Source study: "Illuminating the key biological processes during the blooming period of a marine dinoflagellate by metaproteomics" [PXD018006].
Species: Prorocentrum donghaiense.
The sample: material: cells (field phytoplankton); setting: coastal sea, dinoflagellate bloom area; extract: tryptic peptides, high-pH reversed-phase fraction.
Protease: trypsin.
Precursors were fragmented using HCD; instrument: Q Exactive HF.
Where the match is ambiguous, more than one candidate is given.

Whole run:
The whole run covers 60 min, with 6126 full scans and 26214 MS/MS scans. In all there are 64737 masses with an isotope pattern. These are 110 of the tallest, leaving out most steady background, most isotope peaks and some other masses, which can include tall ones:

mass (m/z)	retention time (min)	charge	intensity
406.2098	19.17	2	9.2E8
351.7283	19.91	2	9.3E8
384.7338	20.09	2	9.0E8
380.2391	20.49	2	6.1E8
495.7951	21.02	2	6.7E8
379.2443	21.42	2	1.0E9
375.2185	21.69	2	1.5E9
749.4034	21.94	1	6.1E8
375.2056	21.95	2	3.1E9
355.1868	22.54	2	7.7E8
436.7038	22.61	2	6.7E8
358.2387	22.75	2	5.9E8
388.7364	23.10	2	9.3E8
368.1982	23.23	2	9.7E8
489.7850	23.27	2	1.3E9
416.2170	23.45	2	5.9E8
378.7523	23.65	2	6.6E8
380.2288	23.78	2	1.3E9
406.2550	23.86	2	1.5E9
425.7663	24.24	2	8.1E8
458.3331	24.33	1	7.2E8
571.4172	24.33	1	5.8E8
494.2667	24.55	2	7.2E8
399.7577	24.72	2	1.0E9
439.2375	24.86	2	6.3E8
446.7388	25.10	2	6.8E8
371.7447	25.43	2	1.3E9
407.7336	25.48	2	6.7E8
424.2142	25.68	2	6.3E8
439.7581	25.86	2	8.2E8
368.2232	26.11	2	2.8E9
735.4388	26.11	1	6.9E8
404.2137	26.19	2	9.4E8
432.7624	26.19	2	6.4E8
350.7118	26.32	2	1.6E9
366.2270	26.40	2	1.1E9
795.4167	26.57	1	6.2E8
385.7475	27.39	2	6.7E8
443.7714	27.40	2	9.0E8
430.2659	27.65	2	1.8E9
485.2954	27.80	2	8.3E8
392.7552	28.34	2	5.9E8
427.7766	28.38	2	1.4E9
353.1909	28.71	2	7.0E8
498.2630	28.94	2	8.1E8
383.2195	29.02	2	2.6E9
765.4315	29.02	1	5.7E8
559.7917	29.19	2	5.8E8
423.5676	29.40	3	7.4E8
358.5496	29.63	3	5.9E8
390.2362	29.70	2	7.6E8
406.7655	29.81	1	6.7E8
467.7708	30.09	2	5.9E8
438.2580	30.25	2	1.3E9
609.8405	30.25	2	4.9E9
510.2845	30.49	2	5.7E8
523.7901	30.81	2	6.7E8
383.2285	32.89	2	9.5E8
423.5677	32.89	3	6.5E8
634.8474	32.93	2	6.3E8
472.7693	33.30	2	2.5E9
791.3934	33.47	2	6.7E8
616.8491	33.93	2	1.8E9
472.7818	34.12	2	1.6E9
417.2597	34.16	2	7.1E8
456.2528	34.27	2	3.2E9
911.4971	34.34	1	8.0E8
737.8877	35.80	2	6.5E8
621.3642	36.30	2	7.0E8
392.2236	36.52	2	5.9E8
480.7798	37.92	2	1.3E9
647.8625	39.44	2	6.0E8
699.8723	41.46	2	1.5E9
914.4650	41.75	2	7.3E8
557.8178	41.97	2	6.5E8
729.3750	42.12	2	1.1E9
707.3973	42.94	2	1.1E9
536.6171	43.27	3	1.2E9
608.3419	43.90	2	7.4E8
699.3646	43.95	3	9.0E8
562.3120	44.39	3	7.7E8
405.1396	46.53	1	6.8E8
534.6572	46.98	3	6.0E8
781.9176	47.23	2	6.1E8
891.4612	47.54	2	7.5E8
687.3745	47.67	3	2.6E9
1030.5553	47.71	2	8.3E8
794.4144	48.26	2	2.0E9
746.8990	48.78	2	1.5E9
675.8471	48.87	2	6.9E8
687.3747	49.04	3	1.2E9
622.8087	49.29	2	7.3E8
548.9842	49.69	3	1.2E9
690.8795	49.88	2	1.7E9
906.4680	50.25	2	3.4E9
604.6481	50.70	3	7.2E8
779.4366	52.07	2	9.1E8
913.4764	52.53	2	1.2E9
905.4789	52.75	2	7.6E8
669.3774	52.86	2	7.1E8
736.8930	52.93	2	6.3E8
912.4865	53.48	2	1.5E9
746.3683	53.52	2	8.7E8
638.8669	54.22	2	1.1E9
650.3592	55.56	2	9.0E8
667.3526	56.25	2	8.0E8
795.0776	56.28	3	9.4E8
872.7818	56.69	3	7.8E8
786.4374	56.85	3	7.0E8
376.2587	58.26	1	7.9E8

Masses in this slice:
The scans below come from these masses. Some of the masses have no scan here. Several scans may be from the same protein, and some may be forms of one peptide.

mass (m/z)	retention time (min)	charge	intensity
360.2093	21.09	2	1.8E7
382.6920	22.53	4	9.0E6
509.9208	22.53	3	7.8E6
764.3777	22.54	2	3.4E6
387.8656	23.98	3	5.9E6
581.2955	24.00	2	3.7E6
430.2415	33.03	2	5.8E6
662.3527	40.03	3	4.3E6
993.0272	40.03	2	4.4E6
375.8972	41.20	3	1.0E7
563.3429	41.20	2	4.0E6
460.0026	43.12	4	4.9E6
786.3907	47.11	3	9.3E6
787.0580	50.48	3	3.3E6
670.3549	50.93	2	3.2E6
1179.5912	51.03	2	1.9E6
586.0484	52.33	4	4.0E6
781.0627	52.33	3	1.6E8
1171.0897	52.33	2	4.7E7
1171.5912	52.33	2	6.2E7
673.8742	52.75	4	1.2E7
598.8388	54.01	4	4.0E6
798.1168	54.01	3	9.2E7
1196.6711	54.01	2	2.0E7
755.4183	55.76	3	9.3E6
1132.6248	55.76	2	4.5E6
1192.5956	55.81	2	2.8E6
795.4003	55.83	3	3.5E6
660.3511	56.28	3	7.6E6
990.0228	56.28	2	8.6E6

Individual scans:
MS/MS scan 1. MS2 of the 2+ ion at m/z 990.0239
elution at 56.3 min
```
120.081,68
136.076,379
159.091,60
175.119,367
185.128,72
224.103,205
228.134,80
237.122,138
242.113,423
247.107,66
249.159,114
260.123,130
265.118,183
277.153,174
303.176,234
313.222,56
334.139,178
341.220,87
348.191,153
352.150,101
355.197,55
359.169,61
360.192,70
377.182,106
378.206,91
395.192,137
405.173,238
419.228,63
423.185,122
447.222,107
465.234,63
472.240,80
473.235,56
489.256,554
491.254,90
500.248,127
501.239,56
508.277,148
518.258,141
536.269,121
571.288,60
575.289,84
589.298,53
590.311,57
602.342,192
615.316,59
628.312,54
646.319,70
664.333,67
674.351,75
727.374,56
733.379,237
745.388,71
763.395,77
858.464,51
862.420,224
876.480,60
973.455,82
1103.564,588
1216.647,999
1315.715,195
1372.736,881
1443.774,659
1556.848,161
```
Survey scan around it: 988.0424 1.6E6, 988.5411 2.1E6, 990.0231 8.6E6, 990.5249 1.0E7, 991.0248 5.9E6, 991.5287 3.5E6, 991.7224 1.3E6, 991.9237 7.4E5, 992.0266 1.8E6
Fragment ions: [(136.076, "imm. Y"), (159.091, "imm. W"), (175.119, "y1"), (185.128, "internal LA"), (228.134, "internal AGV"), (237.122, "internal TY-CO"), (242.113, "b3-H2O"), (247.107, "internal TY-H2O"), (249.159, "internal YL-CO"), (260.123, "b3"), (265.118, "internal TY"), (277.153, "internal YL"), (303.176, "y2"), (334.139, "internal STY-H2O"), (341.220, "internal LAGV"), (348.191, "internal YLA"), (352.150, "internal STY"), (395.192, "a4"), (405.173, "b4-H2O"), (423.185, "b4"), (465.234, "internal STYL"), (489.256, "y3"), (508.277, "a5"), (518.258, "b5-H2O"), (536.269, "b5"), (589.298, "b6-H2O"), (602.342, "y4"), (646.319, "b7-H2O"), (664.333, "b7"), (733.379, "y5"), (745.388, "b8-H2O"), (763.395, "b8"), (858.464, "b9-H2O"), (862.420, "y6"), (876.480, "b9"), (973.455, "y7-NH3"), (1103.564, "y8"), (1216.647, "y9"), (1315.715, "y10"), (1372.736, "y11"), (1443.774, "y12"), (1556.848, "y13")]
Ranked matches:
- ASTYLAGVLIQEMIWQR, 99%
Source protein: Tudor-knot domain-containing protein (PCOR1329_LOCUS38817, A0ABN9TGN2, Prorocentrum cordatum)

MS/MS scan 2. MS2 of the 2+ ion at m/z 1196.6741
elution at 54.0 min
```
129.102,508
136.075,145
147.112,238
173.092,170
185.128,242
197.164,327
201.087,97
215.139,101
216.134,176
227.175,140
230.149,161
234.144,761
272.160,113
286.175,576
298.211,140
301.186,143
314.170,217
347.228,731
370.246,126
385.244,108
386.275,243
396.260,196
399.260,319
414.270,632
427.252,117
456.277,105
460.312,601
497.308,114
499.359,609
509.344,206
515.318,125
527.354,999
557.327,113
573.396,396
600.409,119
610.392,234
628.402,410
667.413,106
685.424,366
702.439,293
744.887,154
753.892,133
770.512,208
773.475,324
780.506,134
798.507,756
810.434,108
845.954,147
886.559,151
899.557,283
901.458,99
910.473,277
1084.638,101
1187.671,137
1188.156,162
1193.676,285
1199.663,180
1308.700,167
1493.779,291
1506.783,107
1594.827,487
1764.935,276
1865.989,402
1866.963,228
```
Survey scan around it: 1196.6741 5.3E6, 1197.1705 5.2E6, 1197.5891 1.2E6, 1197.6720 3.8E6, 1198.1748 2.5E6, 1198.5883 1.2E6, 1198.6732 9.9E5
Fragment ions: [(129.102, "y1-H2O"), (136.075, "imm. Y"), (147.112, "y1"), (173.092, "internal TA"), (185.128, "internal AL"), (201.087, "internal AE"), (215.139, "internal IT"), (216.134, "y2-H2O"), (227.175, "internal LI"), (230.149, "b2"), (234.144, "y2"), (272.160, "internal ITG"), (286.175, "internal TAL"), (298.211, "internal ALI"), (301.186, "b3"), (314.170, "internal LAE"), (347.228, "y3"), (385.244, "internal LITG"), (386.275, "a4"), (396.260, "b4-H2O"), (399.260, "internal TALI"), (414.270, "b4"), (427.252, "internal LAEL"), (460.312, "y4"), (499.359, "a5"), (509.344, "b5-H2O"), (527.354, "b5"), (573.396, "y5"), (600.409, "a6"), (610.392, "b6-H2O"), (628.402, "b6"), (667.413, "b7-H2O"), (685.424, "b7"), (702.439, "y6"), (744.887, "b15-H2O++"), (753.892, "b15++"), (770.512, "a8"), (773.475, "y7"), (798.507, "b8"), (810.434, "b16++"), (845.954, "b17++"), (886.559, "y8"), (899.557, "b9"), (910.473, "b18++"), (1084.638, "b11"), (1187.671, "precursor-H2O++"), (1188.156, "precursor-NH3++"), (1193.676, "y11"), (1199.663, "b12"), (1308.700, "y12"), (1493.779, "y14"), (1506.783, "b15"), (1594.827, "y15"), (1764.935, "y17"), (1865.989, "y18")]
Ranked matches:
- KTALITGITGQDGSYLAELLLSK, 99%
Source protein: GDP-mannose 4,6-dehydratase (PCOR1329_LOCUS54710, A0ABN9V5D7, Prorocentrum cordatum)

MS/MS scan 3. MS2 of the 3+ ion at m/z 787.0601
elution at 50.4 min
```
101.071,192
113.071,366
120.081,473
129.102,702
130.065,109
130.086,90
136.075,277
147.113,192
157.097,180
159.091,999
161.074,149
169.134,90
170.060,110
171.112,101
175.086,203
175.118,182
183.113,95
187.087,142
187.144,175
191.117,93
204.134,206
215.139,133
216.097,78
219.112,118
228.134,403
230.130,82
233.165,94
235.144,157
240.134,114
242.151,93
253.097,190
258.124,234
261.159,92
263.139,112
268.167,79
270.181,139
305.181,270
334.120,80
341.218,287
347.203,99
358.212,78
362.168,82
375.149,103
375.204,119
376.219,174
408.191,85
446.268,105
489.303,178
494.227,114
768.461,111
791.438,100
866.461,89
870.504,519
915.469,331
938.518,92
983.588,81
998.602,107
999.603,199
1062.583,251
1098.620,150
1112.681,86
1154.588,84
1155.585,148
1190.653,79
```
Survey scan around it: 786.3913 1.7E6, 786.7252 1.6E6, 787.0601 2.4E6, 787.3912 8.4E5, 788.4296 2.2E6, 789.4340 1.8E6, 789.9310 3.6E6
Fragment ions: [(101.071, "imm. Q"), (120.081, "imm. F"), (129.102, "y1-H2O"), (130.086, "y1-NH3"), (136.075, "imm. Y"), (147.113, "y1"), (159.091, "imm. W"), (161.074, "a2"), (204.134, "y2"), (305.181, "y3"), (358.212, "y4-H2O"), (375.149, "b3"), (376.219, "y4"), (489.303, "y5"), (866.461, "y8"), (1062.583, "y10")]
Ranked matches:
- GMWM(+15.99)FLQQEKPVDYVLATGK selected as M+2, 80%
- something unlisted, 20%
Source protein: GDP-mannose 4,6-dehydratase (PCOR1329_LOCUS54710, A0ABN9V5D7, Prorocentrum cordatum), if the peptide is right

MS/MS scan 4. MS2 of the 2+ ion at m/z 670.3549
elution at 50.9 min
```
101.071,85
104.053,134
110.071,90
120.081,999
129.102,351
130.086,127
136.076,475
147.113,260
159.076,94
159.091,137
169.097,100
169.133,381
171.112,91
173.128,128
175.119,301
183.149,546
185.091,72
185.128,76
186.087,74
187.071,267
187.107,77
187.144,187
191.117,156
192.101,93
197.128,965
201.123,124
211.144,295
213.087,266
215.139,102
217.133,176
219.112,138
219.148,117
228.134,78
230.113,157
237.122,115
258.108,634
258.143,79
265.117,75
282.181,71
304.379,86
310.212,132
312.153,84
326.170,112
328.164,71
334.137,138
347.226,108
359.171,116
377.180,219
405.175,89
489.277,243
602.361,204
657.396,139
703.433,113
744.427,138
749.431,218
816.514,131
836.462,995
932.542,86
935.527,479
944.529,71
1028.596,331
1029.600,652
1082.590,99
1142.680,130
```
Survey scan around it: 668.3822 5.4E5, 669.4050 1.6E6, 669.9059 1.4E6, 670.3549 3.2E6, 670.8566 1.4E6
Fragment ions: [(101.071, "imm. Q"), (120.081, "imm. F"), (159.076, "a2"), (175.119, "y1"), (187.071, "b2"), (230.113, "a3"), (258.108, "b3"), (334.137, "internal DAF"), (377.180, "a4"), (405.175, "b4"), (489.277, "y4"), (602.361, "y5"), (749.431, "y6"), (836.462, "y7"), (935.527, "y8"), (1082.590, "y9")]
Ranked matches:
- ADAFVSFLSQVR, 99%
Source protein: Nuclear pore complex protein (PCOR1329_LOCUS33021, A0ABN9SVR8, Prorocentrum cordatum)

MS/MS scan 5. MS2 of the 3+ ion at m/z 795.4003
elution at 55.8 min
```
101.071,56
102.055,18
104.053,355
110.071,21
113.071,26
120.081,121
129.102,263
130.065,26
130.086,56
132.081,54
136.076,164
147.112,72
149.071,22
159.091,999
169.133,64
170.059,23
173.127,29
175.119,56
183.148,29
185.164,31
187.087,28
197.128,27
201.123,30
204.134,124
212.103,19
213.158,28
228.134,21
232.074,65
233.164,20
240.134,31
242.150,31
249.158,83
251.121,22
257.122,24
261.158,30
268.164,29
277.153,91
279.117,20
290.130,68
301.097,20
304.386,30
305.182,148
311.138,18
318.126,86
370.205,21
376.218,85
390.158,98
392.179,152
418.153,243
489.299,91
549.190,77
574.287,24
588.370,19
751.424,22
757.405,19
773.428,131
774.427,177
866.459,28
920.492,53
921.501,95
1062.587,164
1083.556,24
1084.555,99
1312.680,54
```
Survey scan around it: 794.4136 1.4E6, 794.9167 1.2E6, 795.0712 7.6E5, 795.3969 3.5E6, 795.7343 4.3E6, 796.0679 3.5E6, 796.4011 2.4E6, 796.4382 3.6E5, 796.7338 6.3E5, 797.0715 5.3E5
Fragment ions: [(101.071, "imm. Q"), (102.055, "imm. E"), (104.053, "imm. M"), (120.081, "imm. F"), (129.102, "y1-H2O"), (130.086, "y1-NH3"), (136.076, "imm. Y"), (147.112, "y1"), (159.091, "imm. W"), (169.133, "internal PV-CO"), (185.164, "internal VL-CO"), (197.128, "internal PV"), (204.134, "y2"), (213.158, "internal VL"), (232.074, "b2"), (233.164, "internal FL-CO"), (242.150, "internal LQ"), (251.121, "internal MF-CO"), (257.122, "internal QQ"), (261.158, "internal FL"), (279.117, "internal MF"), (290.130, "internal MW-CO"), (305.182, "y3"), (318.126, "internal MW"), (370.205, "internal LQQ"), (376.218, "y4"), (390.158, "a3"), (418.153, "b3"), (489.299, "y5"), (549.190, "b4"), (574.287, "internal PVDYV"), (588.370, "y6"), (751.424, "y7"), (866.459, "y8"), (1062.587, "y10")]
Ranked matches:
- (+43.01)-GMWMFLQQEKPVDYVLATGK, 90%
Source protein: GDP-mannose 4,6-dehydratase (PCOR1329_LOCUS54710, A0ABN9V5D7, Prorocentrum cordatum)

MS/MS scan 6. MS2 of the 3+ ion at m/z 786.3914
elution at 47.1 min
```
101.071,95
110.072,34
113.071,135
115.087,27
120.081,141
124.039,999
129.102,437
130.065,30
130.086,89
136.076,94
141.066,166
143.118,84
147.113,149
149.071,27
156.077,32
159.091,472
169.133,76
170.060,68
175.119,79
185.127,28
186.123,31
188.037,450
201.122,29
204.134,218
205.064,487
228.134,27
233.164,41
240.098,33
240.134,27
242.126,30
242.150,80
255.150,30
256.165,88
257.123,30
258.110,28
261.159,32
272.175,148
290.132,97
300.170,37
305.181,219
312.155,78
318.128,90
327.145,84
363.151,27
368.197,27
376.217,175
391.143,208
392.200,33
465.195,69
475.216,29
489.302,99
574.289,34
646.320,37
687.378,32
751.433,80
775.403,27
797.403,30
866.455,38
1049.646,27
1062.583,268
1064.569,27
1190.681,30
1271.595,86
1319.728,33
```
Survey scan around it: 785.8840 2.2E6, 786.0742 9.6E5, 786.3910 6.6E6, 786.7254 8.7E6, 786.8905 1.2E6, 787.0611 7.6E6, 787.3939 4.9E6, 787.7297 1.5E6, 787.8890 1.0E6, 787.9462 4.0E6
Relative to scan 5, this peptide measures about 27.03 Da lighter. Shared peaks include that scan's y1, y2, y3, y4, y5, y7, y8 and y10.
Fragment ions: [(101.071, "imm. Q"), (120.081, "imm. F"), (129.102, "y1-H2O"), (130.086, "y1-NH3"), (136.076, "imm. Y"), (141.066, "b2-CH4SO"), (147.113, "y1"), (159.091, "imm. W"), (186.123, "y2-H2O"), (204.134, "y2"), (205.064, "b2"), (305.181, "y3"), (312.155, "internal PVD"), (327.145, "b3-CH4SO"), (363.151, "a3"), (376.217, "y4"), (391.143, "b3"), (392.200, "internal MFL"), (465.195, "internal WMF"), (475.216, "internal PVDY"), (489.302, "y5"), (574.289, "internal PVDYV"), (751.433, "y7"), (866.455, "y8"), (1062.583, "y10"), (1190.681, "y11"), (1319.728, "y12")]
Ranked matches:
- GM(+15.99)WMFLQQEKPVDYVLATGK, 99%
Source protein: GDP-mannose 4,6-dehydratase (PCOR1329_LOCUS54710, A0ABN9V5D7, Prorocentrum cordatum)

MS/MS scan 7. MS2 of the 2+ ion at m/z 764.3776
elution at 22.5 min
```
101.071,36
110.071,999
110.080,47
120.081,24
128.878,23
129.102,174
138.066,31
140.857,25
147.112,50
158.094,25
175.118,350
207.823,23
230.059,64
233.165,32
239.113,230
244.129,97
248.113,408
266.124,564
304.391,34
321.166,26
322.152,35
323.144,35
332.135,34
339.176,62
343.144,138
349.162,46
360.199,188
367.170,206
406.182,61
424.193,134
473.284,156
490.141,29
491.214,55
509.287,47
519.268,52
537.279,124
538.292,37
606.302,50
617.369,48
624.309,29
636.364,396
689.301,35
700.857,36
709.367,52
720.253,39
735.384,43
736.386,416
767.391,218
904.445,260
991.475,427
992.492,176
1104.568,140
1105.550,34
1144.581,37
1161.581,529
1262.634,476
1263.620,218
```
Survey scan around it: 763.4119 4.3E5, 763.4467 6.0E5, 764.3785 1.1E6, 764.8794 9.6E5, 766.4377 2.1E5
Fragment ions: [(101.071, "a2"), (110.071, "imm. H"), (158.094, "y1-NH3"), (175.118, "y1"), (239.113, "internal HT"), (248.113, "b3-H2O"), (266.124, "b3"), (339.176, "a4"), (349.162, "b4-H2O"), (360.199, "y3"), (367.170, "b4"), (406.182, "b5-H2O"), (424.193, "b5"), (473.284, "y4"), (519.268, "b6-H2O"), (537.279, "b6"), (606.302, "b7-H2O"), (624.309, "b7"), (767.391, "y6"), (904.445, "y7"), (991.475, "y8"), (1104.568, "y9"), (1161.581, "y10"), (1262.634, "y11")]
Ranked matches:
- GAHTGLSHMYLGQR, 99%
Source protein: Tudor-knot domain-containing protein (PCOR1329_LOCUS38817, A0ABN9TGN2, Prorocentrum cordatum)

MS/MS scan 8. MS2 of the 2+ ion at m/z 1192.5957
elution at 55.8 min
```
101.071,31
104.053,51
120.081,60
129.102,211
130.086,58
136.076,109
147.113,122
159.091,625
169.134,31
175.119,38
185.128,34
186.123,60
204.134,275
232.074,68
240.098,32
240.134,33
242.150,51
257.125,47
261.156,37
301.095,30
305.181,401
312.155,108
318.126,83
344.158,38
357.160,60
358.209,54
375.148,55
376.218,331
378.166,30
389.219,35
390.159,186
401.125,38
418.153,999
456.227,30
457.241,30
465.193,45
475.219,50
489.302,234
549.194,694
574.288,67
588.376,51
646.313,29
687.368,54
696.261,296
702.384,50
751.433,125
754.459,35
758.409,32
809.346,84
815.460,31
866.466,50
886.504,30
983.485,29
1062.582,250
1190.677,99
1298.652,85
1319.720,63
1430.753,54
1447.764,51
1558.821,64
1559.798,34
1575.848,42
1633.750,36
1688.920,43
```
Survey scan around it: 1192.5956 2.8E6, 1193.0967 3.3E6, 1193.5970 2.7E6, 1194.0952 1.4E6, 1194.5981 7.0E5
Same neutral mass as scan 5, at another charge and at about the same time. Shared peaks include that scan's y2, y3, y4, y5, y6, y7, y8 and y10.
Fragment ions: [(101.071, "imm. Q"), (104.053, "imm. M"), (120.081, "imm. F"), (129.102, "y1-H2O"), (130.086, "y1-NH3"), (136.076, "imm. Y"), (147.113, "y1"), (159.091, "imm. W"), (185.128, "internal LA"), (186.123, "y2-H2O"), (204.134, "y2"), (232.074, "b2"), (242.150, "internal LQ"), (257.125, "internal QQ"), (305.181, "y3"), (312.155, "internal PVD"), (318.126, "internal MW"), (358.209, "y4-H2O"), (376.218, "y4"), (378.166, "internal VDY"), (389.219, "internal FLQ"), (390.159, "a3"), (418.153, "b3"), (465.193, "internal WMF"), (475.219, "internal PVDY"), (489.302, "y5"), (549.194, "b4"), (574.288, "internal PVDYV"), (588.376, "y6"), (687.368, "internal PVDYVL"), (696.261, "b5"), (751.433, "y7"), (809.346, "b6"), (866.466, "y8"), (1062.582, "y10"), (1190.677, "y11"), (1319.720, "y12"), (1430.753, "y13-NH3"), (1447.764, "y13"), (1558.821, "y14-NH3"), (1575.848, "y14"), (1633.750, "b13"), (1688.920, "y15")]
Ranked matches:
- (+43.01)-GMWMFLQQEKPVDYVLATGK, 90%
Source protein: GDP-mannose 4,6-dehydratase (PCOR1329_LOCUS54710, A0ABN9V5D7, Prorocentrum cordatum)

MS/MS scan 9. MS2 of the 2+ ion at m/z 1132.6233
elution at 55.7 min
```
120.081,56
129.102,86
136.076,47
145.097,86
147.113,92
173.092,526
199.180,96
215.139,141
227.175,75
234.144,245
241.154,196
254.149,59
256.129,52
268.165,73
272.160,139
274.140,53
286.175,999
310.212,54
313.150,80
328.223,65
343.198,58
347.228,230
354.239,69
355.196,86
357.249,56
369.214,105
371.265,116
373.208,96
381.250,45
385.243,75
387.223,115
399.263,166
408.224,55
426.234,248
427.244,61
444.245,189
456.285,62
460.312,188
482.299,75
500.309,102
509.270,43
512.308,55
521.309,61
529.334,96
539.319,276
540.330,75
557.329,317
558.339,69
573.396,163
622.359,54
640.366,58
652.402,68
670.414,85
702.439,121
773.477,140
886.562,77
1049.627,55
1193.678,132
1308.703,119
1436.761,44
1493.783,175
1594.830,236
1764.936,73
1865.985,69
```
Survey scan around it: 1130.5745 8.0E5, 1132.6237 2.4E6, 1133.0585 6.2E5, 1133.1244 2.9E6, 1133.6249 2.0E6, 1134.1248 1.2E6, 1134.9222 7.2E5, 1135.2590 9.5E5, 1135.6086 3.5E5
Compared with scan 2, the neutral mass is about 128.10 Da lighter. Shared peaks include scan 2's y7, y8, y11, y12, y14, y15, y17 and y18. Shifted by that mass: that scan's b4 to 286.175 (b3 here), b5 to 399.263 (b4 here), b6 to 500.309 (b5 here), b7 to 557.329 (b6 here), b8 to 670.414 (b7 here).
Fragment ions: [(129.102, "y1-H2O"), (136.076, "imm. Y"), (145.097, "a2"), (147.113, "y1"), (173.092, "b2"), (199.180, "internal LI-CO"), (215.139, "internal IT"), (227.175, "internal LI"), (234.144, "y2"), (254.149, "internal ITG-H2O"), (268.165, "b3-H2O"), (272.160, "internal ITG"), (286.175, "b3"), (310.212, "internal LIT-H2O"), (328.223, "internal LIT"), (347.228, "y3"), (371.265, "a4"), (373.208, "internal TGIT"), (381.250, "b4-H2O"), (385.243, "internal LITG"), (399.263, "b4"), (460.312, "y4"), (482.299, "b5-H2O"), (500.309, "b5"), (529.334, "a6"), (539.319, "b6-H2O"), (557.329, "b6"), (573.396, "y5"), (652.402, "b7-H2O"), (670.414, "b7"), (702.439, "y6"), (773.477, "y7"), (886.562, "y8"), (1049.627, "y9"), (1193.678, "y11"), (1308.703, "y12"), (1436.761, "y13"), (1493.783, "y14"), (1594.830, "y15"), (1764.936, "y17"), (1865.985, "y18")]
Ranked matches:
- TALITGITGQDGSYLAELLLSK, 99%
Source protein: GDP-mannose 4,6-dehydratase (PCOR1329_LOCUS54710, A0ABN9V5D7, Prorocentrum cordatum)

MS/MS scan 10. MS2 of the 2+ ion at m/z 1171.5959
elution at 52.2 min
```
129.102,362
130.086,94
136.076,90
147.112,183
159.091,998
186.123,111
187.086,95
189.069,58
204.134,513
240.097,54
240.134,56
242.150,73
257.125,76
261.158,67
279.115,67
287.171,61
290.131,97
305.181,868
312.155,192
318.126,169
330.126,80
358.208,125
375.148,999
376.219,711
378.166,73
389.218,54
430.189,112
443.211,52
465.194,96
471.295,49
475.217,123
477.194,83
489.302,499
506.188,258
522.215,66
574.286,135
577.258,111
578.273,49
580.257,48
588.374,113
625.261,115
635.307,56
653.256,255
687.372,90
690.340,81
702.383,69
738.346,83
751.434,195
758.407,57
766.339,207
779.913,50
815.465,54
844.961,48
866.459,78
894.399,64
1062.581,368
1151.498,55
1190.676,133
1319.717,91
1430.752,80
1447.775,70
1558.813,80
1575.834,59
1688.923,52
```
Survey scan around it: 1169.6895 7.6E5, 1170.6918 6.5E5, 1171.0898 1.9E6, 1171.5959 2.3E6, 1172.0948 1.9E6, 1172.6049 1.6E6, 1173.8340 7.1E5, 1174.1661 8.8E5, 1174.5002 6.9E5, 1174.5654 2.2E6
Fragment ions: [(129.102, "y1-H2O"), (130.086, "y1-NH3"), (136.076, "imm. Y"), (147.112, "y1"), (159.091, "imm. W"), (186.123, "y2-H2O"), (189.069, "b2"), (204.134, "y2"), (242.150, "internal LQ"), (257.125, "internal QQ"), (261.158, "internal FL"), (279.115, "internal MF"), (287.171, "y3-H2O"), (290.131, "internal MW-CO"), (305.181, "y3"), (312.155, "internal PVD"), (318.126, "internal MW"), (358.208, "y4-H2O"), (375.148, "b3"), (376.219, "y4"), (378.166, "internal VDY"), (389.218, "internal FLQ"), (465.194, "internal WMF"), (471.295, "y5-H2O"), (475.217, "internal PVDY"), (489.302, "y5"), (506.188, "b4"), (574.286, "internal PVDYV"), (588.374, "y6"), (625.261, "a5"), (653.256, "b5"), (687.372, "internal PVDYVL"), (738.346, "a6"), (751.434, "y7"), (766.339, "b6"), (779.913, "y14-NH3++"), (844.961, "y15++"), (866.459, "y8"), (894.399, "b7"), (1062.581, "y10"), (1151.498, "b9"), (1190.676, "y11"), (1319.717, "y12"), (1430.752, "y13-NH3"), (1447.775, "y13"), (1558.813, "y14-NH3"), (1575.834, "y14"), (1688.923, "y15")]
Ranked matches:
- GMWMFLQQEKPVDYVLATGK selected as M+1, 99%
Source protein: GDP-mannose 4,6-dehydratase (PCOR1329_LOCUS54710, A0ABN9V5D7, Prorocentrum cordatum)

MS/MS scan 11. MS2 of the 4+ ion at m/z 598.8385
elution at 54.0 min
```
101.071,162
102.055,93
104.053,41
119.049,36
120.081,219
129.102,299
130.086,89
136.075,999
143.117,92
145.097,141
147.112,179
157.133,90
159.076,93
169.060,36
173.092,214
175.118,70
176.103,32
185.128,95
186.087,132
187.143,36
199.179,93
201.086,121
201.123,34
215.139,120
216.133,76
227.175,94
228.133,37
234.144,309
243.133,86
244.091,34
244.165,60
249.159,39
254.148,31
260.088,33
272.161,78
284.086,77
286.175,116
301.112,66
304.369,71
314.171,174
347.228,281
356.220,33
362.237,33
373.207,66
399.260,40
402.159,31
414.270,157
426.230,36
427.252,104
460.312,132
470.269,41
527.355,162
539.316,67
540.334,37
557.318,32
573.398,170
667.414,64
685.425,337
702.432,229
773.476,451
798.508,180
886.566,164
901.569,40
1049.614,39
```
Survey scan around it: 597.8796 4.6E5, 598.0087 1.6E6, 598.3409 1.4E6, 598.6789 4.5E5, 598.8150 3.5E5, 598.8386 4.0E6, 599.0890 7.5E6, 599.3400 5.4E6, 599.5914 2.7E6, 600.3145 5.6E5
Same neutral mass as scan 2, at another charge and at about the same time. Shared peaks include scan 2's y1, y2, y3, y4, y5, y6, y7 and y8.
Fragment ions: [(101.071, "imm. Q"), (102.055, "imm. E"), (129.102, "y1-H2O"), (130.086, "y1-NH3"), (136.075, "imm. Y"), (145.097, "internal TA-CO"), (147.112, "y1"), (157.133, "internal AL-CO"), (159.076, "internal TG"), (173.092, "internal TA"), (185.128, "internal AL"), (186.087, "internal GQ"), (187.143, "internal IT-CO"), (199.179, "internal LI-CO"), (201.086, "internal AE"), (201.123, "internal LS"), (215.139, "internal IT"), (216.133, "y2-H2O"), (227.175, "internal LI"), (234.144, "y2"), (243.133, "internal EL"), (244.091, "internal QD"), (254.148, "internal ITG-H2O"), (260.088, "internal DGS"), (272.161, "internal ITG"), (286.175, "internal TAL"), (301.112, "internal GQD"), (314.171, "internal LAE"), (347.228, "y3"), (356.220, "internal ELL"), (373.207, "internal TGIT"), (399.260, "internal TALI"), (402.159, "internal TGQD"), (414.270, "b4"), (427.252, "internal LAEL"), (460.312, "y4"), (527.355, "b5"), (573.398, "y5"), (667.414, "b7-H2O"), (685.425, "b7"), (702.432, "y6"), (773.476, "y7"), (798.508, "b8"), (886.566, "y8"), (1049.614, "y9")]
Ranked matches:
- KTALITGITGQDGSYLAELLLSK, 99%
Source protein: GDP-mannose 4,6-dehydratase (PCOR1329_LOCUS54710, A0ABN9V5D7, Prorocentrum cordatum)

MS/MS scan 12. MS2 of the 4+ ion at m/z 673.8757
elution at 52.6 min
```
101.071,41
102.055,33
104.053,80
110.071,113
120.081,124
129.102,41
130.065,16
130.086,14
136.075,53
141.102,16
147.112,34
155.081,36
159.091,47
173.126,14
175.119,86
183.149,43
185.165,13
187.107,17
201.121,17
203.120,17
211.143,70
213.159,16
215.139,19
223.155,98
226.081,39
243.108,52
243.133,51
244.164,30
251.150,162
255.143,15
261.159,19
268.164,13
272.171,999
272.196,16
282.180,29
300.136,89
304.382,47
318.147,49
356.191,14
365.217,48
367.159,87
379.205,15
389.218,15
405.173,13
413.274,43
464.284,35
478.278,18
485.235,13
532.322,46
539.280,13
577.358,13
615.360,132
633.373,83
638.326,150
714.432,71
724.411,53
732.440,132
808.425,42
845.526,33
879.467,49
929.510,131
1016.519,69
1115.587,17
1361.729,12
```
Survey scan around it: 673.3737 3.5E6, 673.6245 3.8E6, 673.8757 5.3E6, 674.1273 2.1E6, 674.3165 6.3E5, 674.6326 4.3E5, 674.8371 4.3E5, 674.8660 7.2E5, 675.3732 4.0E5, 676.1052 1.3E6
Fragment ions: [(101.071, "imm. Q"), (102.055, "imm. E"), (110.071, "imm. H"), (120.081, "imm. F"), (155.081, "internal PG"), (173.126, "internal TV-CO"), (175.119, "y1"), (183.149, "internal LP-CO"), (185.165, "internal VL-CO"), (201.121, "internal TV"), (211.143, "internal LP"), (213.159, "internal VL"), (215.139, "internal LE-CO"), (223.155, "a2"), (243.108, "internal NQ"), (243.133, "internal LE"), (251.150, "b2"), (255.143, "y2-NH3"), (261.159, "internal IF"), (268.164, "internal GIP"), (272.171, "y2"), (282.180, "internal PLA"), (356.191, "internal NQI"), (365.217, "internal IPGP"), (367.159, "internal PGPD"), (379.205, "internal HAGI"), (389.218, "internal QIF"), (485.235, "internal LENQ"), (532.322, "b5"), (615.360, "b6-H2O"), (633.373, "b6"), (638.326, "y6"), (714.432, "b7-H2O"), (732.440, "b7"), (808.425, "y8"), (845.526, "b8"), (879.467, "y9"), (1016.519, "y10"), (1115.587, "y11"), (1361.729, "y13")]
Ranked matches:
- HLPLATVLENQIFVVHAGIPGPDPR selected as M+2, 95%
Source protein: Serine/threonine-protein phosphatase (PCOR1329_LOCUS77644, A0ABN9XQ91, Prorocentrum cordatum)

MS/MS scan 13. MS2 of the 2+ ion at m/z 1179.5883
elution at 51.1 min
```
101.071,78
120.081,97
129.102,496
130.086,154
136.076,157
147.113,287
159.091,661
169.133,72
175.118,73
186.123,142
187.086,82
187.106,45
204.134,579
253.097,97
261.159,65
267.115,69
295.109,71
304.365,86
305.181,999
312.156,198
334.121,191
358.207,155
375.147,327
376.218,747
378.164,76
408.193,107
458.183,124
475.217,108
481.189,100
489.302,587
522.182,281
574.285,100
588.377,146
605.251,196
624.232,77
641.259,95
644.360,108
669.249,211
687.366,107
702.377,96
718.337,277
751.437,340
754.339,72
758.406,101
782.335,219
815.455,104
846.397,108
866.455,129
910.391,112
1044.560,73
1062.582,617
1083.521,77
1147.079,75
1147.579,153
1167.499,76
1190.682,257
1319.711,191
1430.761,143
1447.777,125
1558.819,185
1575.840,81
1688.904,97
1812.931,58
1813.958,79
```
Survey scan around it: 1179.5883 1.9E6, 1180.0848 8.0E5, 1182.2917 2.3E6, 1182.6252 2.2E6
Fragment ions: [(101.071, "imm. Q"), (120.081, "imm. F"), (129.102, "y1-H2O"), (130.086, "y1-NH3"), (136.076, "imm. Y"), (147.113, "y1"), (159.091, "imm. W"), (186.123, "y2-H2O"), (187.106, "y2-NH3"), (204.134, "y2"), (261.159, "internal FL"), (267.115, "internal M(+15.99)F-CO"), (295.109, "internal M(+15.99)F"), (305.181, "y3"), (312.156, "internal PVD"), (334.121, "internal WM(+15.99)"), (358.207, "y4-H2O"), (375.147, "b3"), (376.218, "y4"), (378.164, "internal VDY"), (408.193, "internal M(+15.99)FL"), (458.183, "b4-CH4SO"), (475.217, "internal PVDY"), (481.189, "internal WM(+15.99)F"), (489.302, "y5"), (522.182, "b4"), (574.285, "internal PVDYV"), (588.377, "y6"), (605.251, "b5-CH4SO"), (641.259, "a5"), (669.249, "b5"), (687.366, "internal PVDYVL"), (718.337, "b6-CH4SO"), (751.437, "y7"), (754.339, "a6"), (782.335, "b6"), (846.397, "b7-CH4SO"), (866.455, "y8"), (910.391, "b7"), (1044.560, "y10-H2O"), (1062.582, "y10"), (1147.079, "precursor-CH4SO++"), (1147.579, "precursor-CH4SO++ isotope"), (1167.499, "b9"), (1190.682, "y11"), (1319.711, "y12"), (1430.761, "y13-NH3"), (1447.777, "y13"), (1558.819, "y14-NH3"), (1575.840, "y14"), (1688.904, "y15")]
Ranked matches:
- GMWM(+15.99)FLQQEKPVDYVLATGK selected as M+1, 98%
Source protein: GDP-mannose 4,6-dehydratase (PCOR1329_LOCUS54710, A0ABN9V5D7, Prorocentrum cordatum)

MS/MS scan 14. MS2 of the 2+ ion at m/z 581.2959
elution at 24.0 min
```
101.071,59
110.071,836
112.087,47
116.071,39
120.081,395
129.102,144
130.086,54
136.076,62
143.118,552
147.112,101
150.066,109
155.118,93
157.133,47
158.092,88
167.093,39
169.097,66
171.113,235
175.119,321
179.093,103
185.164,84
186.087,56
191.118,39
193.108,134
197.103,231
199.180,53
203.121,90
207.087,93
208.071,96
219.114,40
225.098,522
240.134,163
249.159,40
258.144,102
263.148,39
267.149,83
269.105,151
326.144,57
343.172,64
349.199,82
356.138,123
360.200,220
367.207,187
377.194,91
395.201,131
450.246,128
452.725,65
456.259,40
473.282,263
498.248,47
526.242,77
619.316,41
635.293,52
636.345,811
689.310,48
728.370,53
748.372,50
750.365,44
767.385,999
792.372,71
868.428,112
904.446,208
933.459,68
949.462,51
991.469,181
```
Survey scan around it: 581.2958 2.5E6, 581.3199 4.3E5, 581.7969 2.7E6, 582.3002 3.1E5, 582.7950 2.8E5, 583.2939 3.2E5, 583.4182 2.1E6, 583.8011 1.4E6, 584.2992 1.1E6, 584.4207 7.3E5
Compared with scan 7, this peptide measures about 366.16 Da lighter. Shared peaks include scan 7's y1, y3, y4, y6, y7 and y8. Moved by the same mass: that scan's b6 to 171.113 (b2 here), b7 to 258.144 (b3 here).
Fragment ions: [(101.071, "imm. Q"), (110.071, "imm. H"), (112.087, "imm. R-NH3"), (136.076, "imm. Y"), (143.118, "a2"), (158.092, "y1-NH3"), (171.113, "b2"), (175.119, "y1"), (186.087, "internal GQ"), (197.103, "internal SH-CO"), (207.087, "internal SH-H2O"), (225.098, "internal SH"), (240.134, "b3-H2O"), (258.144, "b3"), (269.105, "internal HM"), (343.172, "y3-NH3"), (356.138, "internal SHM"), (360.200, "y3"), (367.207, "a4"), (377.194, "b4-H2O"), (395.201, "b4"), (452.725, "y7++"), (456.259, "y4-NH3"), (473.282, "y4"), (498.248, "a5"), (526.242, "b5"), (619.316, "y5-NH3"), (636.345, "y5"), (689.310, "b6"), (750.365, "y6-NH3"), (767.385, "y6"), (904.446, "y7"), (991.469, "y8")]
Ranked matches:
- GLSHMYLGQR, 99%
Source protein: Tudor-knot domain-containing protein (PCOR1329_LOCUS38817, A0ABN9TGN2, Prorocentrum cordatum)

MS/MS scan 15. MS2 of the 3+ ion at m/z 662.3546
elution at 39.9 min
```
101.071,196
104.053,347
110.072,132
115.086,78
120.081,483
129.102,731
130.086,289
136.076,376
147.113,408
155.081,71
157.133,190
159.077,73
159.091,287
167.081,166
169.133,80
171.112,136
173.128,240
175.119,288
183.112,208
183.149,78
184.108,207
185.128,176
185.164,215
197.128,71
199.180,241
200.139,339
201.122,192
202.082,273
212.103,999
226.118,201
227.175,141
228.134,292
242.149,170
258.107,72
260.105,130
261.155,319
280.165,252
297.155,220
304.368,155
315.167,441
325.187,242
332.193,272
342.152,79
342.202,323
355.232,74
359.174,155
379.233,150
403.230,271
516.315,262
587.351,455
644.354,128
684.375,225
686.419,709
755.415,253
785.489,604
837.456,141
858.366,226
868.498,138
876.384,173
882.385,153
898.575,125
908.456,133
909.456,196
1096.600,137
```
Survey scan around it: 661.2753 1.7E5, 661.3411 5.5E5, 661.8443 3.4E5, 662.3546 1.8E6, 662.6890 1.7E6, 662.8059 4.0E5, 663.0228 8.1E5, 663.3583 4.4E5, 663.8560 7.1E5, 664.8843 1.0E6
Fragment ions: [(101.071, "a1"), (104.053, "imm. M"), (129.102, "y1-H2O"), (130.086, "y1-NH3"), (147.113, "y1"), (200.139, "a2"), (228.134, "b2"), (261.155, "y2"), (315.167, "y3-NH3"), (325.187, "internal PNI"), (332.193, "y3"), (355.232, "internal VALA"), (359.174, "b3"), (403.230, "y4"), (516.315, "y5"), (587.351, "y6"), (686.419, "y7"), (785.489, "y8"), (876.384, "b8"), (898.575, "y9")]
Ranked matches:
- QVMQTSSNPNIVVALAANK, 99%
Source protein: Ras-related protein Rab-5C (PCOR1329_LOCUS49914, A0ABN9UMK9, Prorocentrum cordatum)

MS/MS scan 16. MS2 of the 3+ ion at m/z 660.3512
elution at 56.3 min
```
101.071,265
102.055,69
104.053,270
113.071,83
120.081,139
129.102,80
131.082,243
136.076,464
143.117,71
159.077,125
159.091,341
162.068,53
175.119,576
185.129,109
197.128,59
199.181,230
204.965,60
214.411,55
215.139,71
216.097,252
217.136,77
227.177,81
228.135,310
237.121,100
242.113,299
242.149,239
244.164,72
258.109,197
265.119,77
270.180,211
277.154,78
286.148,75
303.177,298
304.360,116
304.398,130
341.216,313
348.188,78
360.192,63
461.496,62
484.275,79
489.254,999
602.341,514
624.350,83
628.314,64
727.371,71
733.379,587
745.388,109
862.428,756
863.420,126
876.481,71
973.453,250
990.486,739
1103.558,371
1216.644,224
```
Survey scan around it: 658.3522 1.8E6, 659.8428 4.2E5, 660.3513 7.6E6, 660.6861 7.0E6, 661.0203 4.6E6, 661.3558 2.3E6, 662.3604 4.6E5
Same neutral mass as scan 1, at another charge and at about the same time. Recurring here: that scan's y1, y2, y3, y4, y5, y6, y8 and y9.
Fragment ions: [(101.071, "imm. Q"), (102.055, "imm. E"), (104.053, "imm. M"), (131.082, "a2"), (136.076, "imm. Y"), (159.077, "b2"), (159.091, "imm. W"), (175.119, "y1"), (185.129, "internal LA"), (199.181, "internal LI-CO"), (227.177, "internal LI"), (228.135, "internal AGV"), (237.121, "internal TY-CO"), (242.113, "b3-H2O"), (242.149, "internal IQ"), (258.109, "internal QE"), (265.119, "internal TY"), (270.180, "internal GVL"), (277.154, "internal YL"), (286.148, "y2-NH3"), (303.177, "y2"), (341.216, "internal LAGV"), (484.275, "internal LIQE"), (489.254, "y3"), (602.341, "y4"), (733.379, "y5"), (745.388, "b8-H2O"), (862.428, "y6"), (876.481, "b9"), (973.453, "y7-NH3"), (990.486, "y7"), (1103.558, "y8"), (1216.644, "y9")]
Ranked matches:
- ASTYLAGVLIQEMIWQR, 99%
Source protein: Tudor-knot domain-containing protein (PCOR1329_LOCUS38817, A0ABN9TGN2, Prorocentrum cordatum)

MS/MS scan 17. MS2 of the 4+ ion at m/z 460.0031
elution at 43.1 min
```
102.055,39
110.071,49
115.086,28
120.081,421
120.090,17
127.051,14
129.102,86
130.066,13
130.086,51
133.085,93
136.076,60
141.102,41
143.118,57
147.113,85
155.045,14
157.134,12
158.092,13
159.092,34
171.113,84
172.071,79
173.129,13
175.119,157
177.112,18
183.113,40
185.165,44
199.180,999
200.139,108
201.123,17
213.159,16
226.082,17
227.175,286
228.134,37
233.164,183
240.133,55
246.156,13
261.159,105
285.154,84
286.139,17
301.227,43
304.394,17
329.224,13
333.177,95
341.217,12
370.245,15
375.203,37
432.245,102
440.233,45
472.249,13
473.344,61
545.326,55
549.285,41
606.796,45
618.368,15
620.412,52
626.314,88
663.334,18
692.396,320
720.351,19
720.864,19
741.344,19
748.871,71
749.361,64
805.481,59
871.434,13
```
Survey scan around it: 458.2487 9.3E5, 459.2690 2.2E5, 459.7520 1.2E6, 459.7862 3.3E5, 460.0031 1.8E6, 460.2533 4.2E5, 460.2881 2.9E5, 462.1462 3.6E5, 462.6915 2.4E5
Fragment ions: [(110.071, "imm. H"), (158.092, "y1-NH3"), (159.092, "imm. W"), (175.119, "y1"), (199.180, "a2"), (227.175, "b2"), (246.156, "y2"), (285.154, "internal LGN"), (440.233, "y4"), (472.249, "internal DSLR"), (549.285, "y9++"), (606.796, "y10++"), (626.314, "y5"), (663.334, "y11++"), (720.351, "y12++"), (741.344, "y6"), (748.871, "y13++")]
Ranked matches:
- LILGNIDSLRDWGHAR selected as M+1, 98%
Source protein: GDP-mannose 4,6-dehydratase (PCOR1329_LOCUS54710, A0ABN9V5D7, Prorocentrum cordatum)

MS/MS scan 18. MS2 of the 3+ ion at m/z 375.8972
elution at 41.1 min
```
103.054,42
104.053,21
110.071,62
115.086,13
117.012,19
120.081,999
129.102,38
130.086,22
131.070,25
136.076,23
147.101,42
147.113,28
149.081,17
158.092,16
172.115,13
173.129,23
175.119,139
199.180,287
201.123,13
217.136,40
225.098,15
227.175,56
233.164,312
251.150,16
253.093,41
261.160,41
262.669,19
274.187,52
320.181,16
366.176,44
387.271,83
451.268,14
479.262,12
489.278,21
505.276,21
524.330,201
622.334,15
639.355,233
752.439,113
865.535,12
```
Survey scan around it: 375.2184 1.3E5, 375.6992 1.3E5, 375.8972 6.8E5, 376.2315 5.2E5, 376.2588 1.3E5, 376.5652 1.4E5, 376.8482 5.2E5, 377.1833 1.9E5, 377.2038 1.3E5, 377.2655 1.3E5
Fragment ions: [(110.071, "imm. H"), (120.081, "imm. F"), (158.092, "y1-NH3"), (175.119, "y1"), (199.180, "internal II-CO"), (225.098, "internal DH-CO"), (227.175, "internal II"), (233.164, "a2"), (251.150, "internal HL"), (253.093, "internal DH"), (261.160, "b2"), (262.669, "y4++"), (274.187, "y2"), (320.181, "y5++"), (366.176, "internal IDH"), (387.271, "y3"), (479.262, "internal IIDH"), (524.330, "y4"), (622.334, "y5-NH3"), (639.355, "y5"), (752.439, "y6")]
Ranked matches:
- FIIIDHLVR, 99%
Source protein: Nuclear pore complex protein (PCOR1329_LOCUS33021, A0ABN9SVR8, Prorocentrum cordatum)

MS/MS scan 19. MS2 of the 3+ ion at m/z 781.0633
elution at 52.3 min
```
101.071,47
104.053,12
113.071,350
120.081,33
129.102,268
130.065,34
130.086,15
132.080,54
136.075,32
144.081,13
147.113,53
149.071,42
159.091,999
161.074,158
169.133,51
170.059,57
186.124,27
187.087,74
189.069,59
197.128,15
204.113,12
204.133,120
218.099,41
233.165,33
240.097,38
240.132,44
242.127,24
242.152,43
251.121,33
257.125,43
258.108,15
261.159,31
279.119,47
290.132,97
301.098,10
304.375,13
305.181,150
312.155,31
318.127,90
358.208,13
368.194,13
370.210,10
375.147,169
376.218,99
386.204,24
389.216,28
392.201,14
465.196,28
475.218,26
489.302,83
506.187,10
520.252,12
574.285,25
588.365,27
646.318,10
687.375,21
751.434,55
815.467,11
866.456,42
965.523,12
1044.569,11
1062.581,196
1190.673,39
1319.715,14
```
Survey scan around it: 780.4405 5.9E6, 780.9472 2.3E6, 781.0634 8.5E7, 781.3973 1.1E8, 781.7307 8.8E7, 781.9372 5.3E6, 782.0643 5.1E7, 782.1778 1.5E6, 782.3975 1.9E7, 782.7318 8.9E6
Compared with scan 6, the neutral mass is about 15.98 Da lighter. The peaks in common include that scan's y3, y4, y5, y7, y8, y10, y11 and y12.
Fragment ions: [(101.071, "imm. Q"), (104.053, "imm. M"), (120.081, "imm. F"), (129.102, "y1-H2O"), (130.086, "y1-NH3"), (136.075, "imm. Y"), (147.113, "y1"), (159.091, "imm. W"), (161.074, "a2"), (169.133, "internal PV-CO"), (186.124, "y2-H2O"), (189.069, "b2"), (197.128, "internal PV"), (204.133, "y2"), (233.165, "internal FL-CO"), (240.097, "internal QE-H2O"), (257.125, "internal QQ"), (258.108, "internal QE"), (261.159, "internal FL"), (290.132, "internal MW-CO"), (305.181, "y3"), (312.155, "internal PVD"), (318.127, "internal MW"), (358.208, "y4-H2O"), (368.194, "internal QEK-H2O"), (370.210, "internal LQQ"), (375.147, "b3"), (376.218, "y4"), (386.204, "internal QEK"), (389.216, "internal FLQ"), (392.201, "internal MFL"), (465.196, "internal WMF"), (475.218, "internal PVDY"), (489.302, "y5"), (506.187, "b4"), (574.285, "internal PVDYV"), (588.365, "y6"), (751.434, "y7"), (866.456, "y8"), (965.523, "y9"), (1044.569, "y10-H2O"), (1062.581, "y10"), (1190.673, "y11"), (1319.715, "y12")]
Ranked matches:
- GMWMFLQQEKPVDYVLATGK, 99%
Source protein: GDP-mannose 4,6-dehydratase (PCOR1329_LOCUS54710, A0ABN9V5D7, Prorocentrum cordatum)

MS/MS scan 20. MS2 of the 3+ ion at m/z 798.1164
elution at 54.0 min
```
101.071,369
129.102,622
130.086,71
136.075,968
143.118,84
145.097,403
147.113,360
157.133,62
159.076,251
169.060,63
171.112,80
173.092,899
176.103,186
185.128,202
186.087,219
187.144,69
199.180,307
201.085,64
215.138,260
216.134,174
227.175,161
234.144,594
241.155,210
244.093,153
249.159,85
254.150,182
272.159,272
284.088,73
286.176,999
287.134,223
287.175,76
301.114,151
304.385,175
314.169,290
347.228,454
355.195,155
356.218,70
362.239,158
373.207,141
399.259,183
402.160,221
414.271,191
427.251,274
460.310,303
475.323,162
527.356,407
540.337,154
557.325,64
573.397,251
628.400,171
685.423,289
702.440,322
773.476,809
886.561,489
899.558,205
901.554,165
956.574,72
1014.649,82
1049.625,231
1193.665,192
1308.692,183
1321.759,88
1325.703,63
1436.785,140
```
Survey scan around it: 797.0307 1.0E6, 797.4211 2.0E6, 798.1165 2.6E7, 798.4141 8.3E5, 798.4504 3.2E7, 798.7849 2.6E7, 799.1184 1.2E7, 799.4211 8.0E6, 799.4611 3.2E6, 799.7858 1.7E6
The same neutral mass as scan 11, at another charge and at about the same time. Shared peaks include scan 11's y2, y3, y4, y5, y6, y7, y8 and y9.
Fragment ions: [(101.071, "imm. Q"), (129.102, "y1-H2O"), (130.086, "y1-NH3"), (136.075, "imm. Y"), (143.118, "internal GI-CO"), (145.097, "internal TA-CO"), (147.113, "y1"), (157.133, "internal AL-CO"), (159.076, "internal TG"), (171.112, "internal GI"), (173.092, "internal TA"), (185.128, "internal AL"), (186.087, "internal GQ"), (187.144, "internal IT-CO"), (199.180, "internal LI-CO"), (201.085, "internal AE"), (215.138, "internal IT"), (216.134, "y2-H2O"), (227.175, "internal LI"), (234.144, "y2"), (244.093, "internal QD"), (254.150, "internal ITG-H2O"), (272.159, "internal ITG"), (286.176, "internal TAL"), (287.134, "internal TGQ"), (301.114, "internal GQD"), (314.169, "internal LAE"), (347.228, "y3"), (356.218, "internal ELL"), (373.207, "internal TGIT"), (399.259, "internal TALI"), (402.160, "internal TGQD"), (414.271, "b4"), (427.251, "internal LAEL"), (460.310, "y4"), (527.356, "b5"), (573.397, "y5"), (628.400, "b6"), (685.423, "b7"), (702.440, "y6"), (773.476, "y7"), (886.561, "y8"), (899.558, "b9"), (956.574, "b10"), (1049.625, "y9"), (1193.665, "y11"), (1308.692, "y12"), (1325.703, "b14-H2O")]
Ranked matches:
- KTALITGITGQDGSYLAELLLSK, 99%
Source protein: GDP-mannose 4,6-dehydratase (PCOR1329_LOCUS54710, A0ABN9V5D7, Prorocentrum cordatum)

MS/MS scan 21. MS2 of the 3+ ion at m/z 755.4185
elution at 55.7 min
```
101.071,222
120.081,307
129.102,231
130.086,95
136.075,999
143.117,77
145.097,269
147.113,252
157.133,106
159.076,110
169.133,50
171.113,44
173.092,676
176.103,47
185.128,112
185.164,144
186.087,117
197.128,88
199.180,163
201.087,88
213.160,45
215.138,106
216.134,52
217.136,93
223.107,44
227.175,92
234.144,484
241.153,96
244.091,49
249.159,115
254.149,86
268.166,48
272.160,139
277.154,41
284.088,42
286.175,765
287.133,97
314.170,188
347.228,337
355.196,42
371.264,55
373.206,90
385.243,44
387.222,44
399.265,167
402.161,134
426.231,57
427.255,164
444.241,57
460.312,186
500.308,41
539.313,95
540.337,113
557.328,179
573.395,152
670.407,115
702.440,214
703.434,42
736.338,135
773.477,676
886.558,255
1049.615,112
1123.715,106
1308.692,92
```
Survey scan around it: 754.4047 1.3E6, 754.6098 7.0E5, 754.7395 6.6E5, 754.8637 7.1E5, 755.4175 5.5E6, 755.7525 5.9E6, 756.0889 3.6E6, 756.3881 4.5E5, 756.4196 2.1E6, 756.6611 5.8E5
Same neutral mass as scan 9, in a different charge state and at about the same time. Shared peaks include that scan's y3, y4, y5, y6, y7, y8, y9 and y12.
Fragment ions: [(101.071, "imm. Q"), (129.102, "y1-H2O"), (130.086, "y1-NH3"), (136.075, "imm. Y"), (143.117, "internal GI-CO"), (145.097, "a2"), (147.113, "y1"), (157.133, "internal AL-CO"), (159.076, "internal TG"), (171.113, "internal GI"), (173.092, "b2"), (185.128, "internal AL"), (186.087, "internal GQ"), (197.128, "internal IT-H2O"), (199.180, "internal LI-CO"), (201.087, "internal AE"), (215.138, "internal IT"), (216.134, "y2-H2O"), (227.175, "internal LI"), (234.144, "y2"), (244.091, "internal QD"), (249.159, "internal YL-CO"), (254.149, "internal ITG-H2O"), (268.166, "b3-H2O"), (272.160, "internal ITG"), (277.154, "internal YL"), (286.175, "b3"), (287.133, "internal TGQ"), (314.170, "internal LAE"), (347.228, "y3"), (373.206, "internal TGIT"), (385.243, "internal LITG"), (402.161, "internal TGQD"), (427.255, "internal LAEL"), (460.312, "y4"), (500.308, "b5"), (539.313, "b6-H2O"), (557.328, "b6"), (573.395, "y5"), (670.407, "b7"), (702.440, "y6"), (773.477, "y7"), (886.558, "y8"), (1049.615, "y9"), (1308.692, "y12")]
Ranked matches:
- TALITGITGQDGSYLAELLLSK, 99%
Source protein: GDP-mannose 4,6-dehydratase (PCOR1329_LOCUS54710, A0ABN9V5D7, Prorocentrum cordatum)

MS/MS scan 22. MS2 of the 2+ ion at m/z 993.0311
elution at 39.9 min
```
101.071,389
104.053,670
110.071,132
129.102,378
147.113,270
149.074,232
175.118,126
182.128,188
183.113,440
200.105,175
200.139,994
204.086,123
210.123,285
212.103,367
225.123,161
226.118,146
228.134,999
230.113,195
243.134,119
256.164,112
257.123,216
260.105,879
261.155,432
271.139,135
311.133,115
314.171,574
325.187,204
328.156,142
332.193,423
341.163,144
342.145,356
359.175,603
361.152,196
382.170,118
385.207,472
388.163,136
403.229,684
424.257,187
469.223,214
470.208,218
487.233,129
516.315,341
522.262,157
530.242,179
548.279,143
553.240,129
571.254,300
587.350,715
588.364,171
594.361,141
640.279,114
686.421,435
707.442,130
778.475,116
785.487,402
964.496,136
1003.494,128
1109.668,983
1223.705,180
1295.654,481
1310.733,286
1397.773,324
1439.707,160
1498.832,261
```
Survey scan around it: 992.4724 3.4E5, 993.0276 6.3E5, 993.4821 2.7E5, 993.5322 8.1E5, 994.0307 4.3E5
The same neutral mass as scan 15, at another charge and at about the same time. Recurring here: scan 15's y1, y2, y3, y4, y5, y6, y7 and y8.
Fragment ions: [(101.071, "a1"), (104.053, "imm. M"), (129.102, "y1-H2O"), (147.113, "y1"), (200.139, "a2"), (210.123, "b2-H2O"), (212.103, "internal NP"), (228.134, "b2"), (230.113, "internal QT"), (256.164, "internal ALA"), (257.123, "internal AAN"), (260.105, "internal MQ"), (261.155, "y2"), (325.187, "internal PNI"), (332.193, "y3"), (341.163, "b3-H2O"), (342.145, "b3-NH3"), (359.175, "b3"), (361.152, "internal MQT"), (403.229, "y4"), (424.257, "internal PNIV"), (469.223, "b4-H2O"), (470.208, "b4-NH3"), (487.233, "b4"), (516.315, "y5"), (571.254, "b5-NH3"), (587.350, "y6"), (594.361, "internal PNIVVA"), (686.421, "y7"), (785.487, "y8"), (1109.668, "y11"), (1223.705, "y12"), (1310.733, "y13"), (1397.773, "y14"), (1498.832, "y15")]
Ranked matches:
- QVMQTSSNPNIVVALAANK, 99%
Source protein: Ras-related protein Rab-5C (PCOR1329_LOCUS49914, A0ABN9UMK9, Prorocentrum cordatum)

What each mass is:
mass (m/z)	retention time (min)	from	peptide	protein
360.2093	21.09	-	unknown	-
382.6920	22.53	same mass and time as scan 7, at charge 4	GAHTGLSHMYLGQR	Tudor-knot domain-containing protein (A0ABN9TGN2)
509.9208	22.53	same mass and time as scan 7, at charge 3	GAHTGLSHMYLGQR	Tudor-knot domain-containing protein (A0ABN9TGN2)
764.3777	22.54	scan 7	GAHTGLSHMYLGQR	Tudor-knot domain-containing protein (A0ABN9TGN2)
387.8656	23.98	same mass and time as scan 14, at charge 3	GLSHMYLGQR	Tudor-knot domain-containing protein (A0ABN9TGN2)
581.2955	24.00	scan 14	GLSHMYLGQR	Tudor-knot domain-containing protein (A0ABN9TGN2)
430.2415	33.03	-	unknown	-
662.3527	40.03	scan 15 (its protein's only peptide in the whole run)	QVMQTSSNPNIVVALAANK	Ras-related protein Rab-5C (A0ABN9UMK9) (rests on one peptide)
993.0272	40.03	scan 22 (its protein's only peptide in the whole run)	QVMQTSSNPNIVVALAANK	Ras-related protein Rab-5C (A0ABN9UMK9) (rests on one peptide)
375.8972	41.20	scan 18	FIIIDHLVR	Nuclear pore complex protein (A0ABN9SVR8)
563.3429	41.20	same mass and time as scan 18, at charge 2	FIIIDHLVR	Nuclear pore complex protein (A0ABN9SVR8)
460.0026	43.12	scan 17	LILGNIDSLRDWGHAR selected as M+1	GDP-mannose 4,6-dehydratase (A0ABN9V5D7)
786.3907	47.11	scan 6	GM(+15.99)WMFLQQEKPVDYVLATGK	GDP-mannose 4,6-dehydratase (A0ABN9V5D7)
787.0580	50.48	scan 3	GMWM(+15.99)FLQQEKPVDYVLATGK selected as M+2 (uncertain)	GDP-mannose 4,6-dehydratase (A0ABN9V5D7), if the peptide is right
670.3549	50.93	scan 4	ADAFVSFLSQVR	Nuclear pore complex protein (A0ABN9SVR8)
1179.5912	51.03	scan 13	GMWM(+15.99)FLQQEKPVDYVLATGK selected as M+1	GDP-mannose 4,6-dehydratase (A0ABN9V5D7)
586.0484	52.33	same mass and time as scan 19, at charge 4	GMWMFLQQEKPVDYVLATGK	GDP-mannose 4,6-dehydratase (A0ABN9V5D7)
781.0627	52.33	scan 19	GMWMFLQQEKPVDYVLATGK	GDP-mannose 4,6-dehydratase (A0ABN9V5D7)
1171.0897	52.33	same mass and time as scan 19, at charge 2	GMWMFLQQEKPVDYVLATGK	GDP-mannose 4,6-dehydratase (A0ABN9V5D7)
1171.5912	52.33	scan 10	GMWMFLQQEKPVDYVLATGK selected as M+1	GDP-mannose 4,6-dehydratase (A0ABN9V5D7)
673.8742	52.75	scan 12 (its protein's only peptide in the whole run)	HLPLATVLENQIFVVHAGIPGPDPR selected as M+2	Serine/threonine-protein phosphatase (A0ABN9XQ91) (rests on one peptide)
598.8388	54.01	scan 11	KTALITGITGQDGSYLAELLLSK	GDP-mannose 4,6-dehydratase (A0ABN9V5D7)
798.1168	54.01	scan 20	KTALITGITGQDGSYLAELLLSK	GDP-mannose 4,6-dehydratase (A0ABN9V5D7)
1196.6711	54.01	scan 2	KTALITGITGQDGSYLAELLLSK	GDP-mannose 4,6-dehydratase (A0ABN9V5D7)
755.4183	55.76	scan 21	TALITGITGQDGSYLAELLLSK	GDP-mannose 4,6-dehydratase (A0ABN9V5D7)
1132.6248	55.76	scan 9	TALITGITGQDGSYLAELLLSK	GDP-mannose 4,6-dehydratase (A0ABN9V5D7)
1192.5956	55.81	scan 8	(+43.01)-GMWMFLQQEKPVDYVLATGK	GDP-mannose 4,6-dehydratase (A0ABN9V5D7)
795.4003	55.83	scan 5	(+43.01)-GMWMFLQQEKPVDYVLATGK	GDP-mannose 4,6-dehydratase (A0ABN9V5D7)
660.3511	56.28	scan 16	ASTYLAGVLIQEMIWQR	Tudor-knot domain-containing protein (A0ABN9TGN2)
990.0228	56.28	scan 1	ASTYLAGVLIQEMIWQR	Tudor-knot domain-containing protein (A0ABN9TGN2)

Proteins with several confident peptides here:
- Scans 1, 7, 14 and 16: 3 peptides of Tudor-knot domain-containing protein (PCOR1329_LOCUS38817, A0ABN9TGN2, Prorocentrum cordatum). These scans cover residues 237-253 and 506-519 of its 655 residues.
- Scans 2, 5, 6, 8, 9, 10, 11, 13, 17, 19, 20 and 21: 4 peptides of GDP-mannose 4,6-dehydratase (PCOR1329_LOCUS54710, A0ABN9V5D7, Prorocentrum cordatum). These scans cover residues 3-25, 209-224 and 229-248 of its 519 residues. Scan 3 may belong here too.
- Scans 4 and 18: 2 peptides of Nuclear pore complex protein (PCOR1329_LOCUS33021, A0ABN9SVR8, Prorocentrum cordatum). These scans cover residues 118-126 and 220-231 of its 471 residues.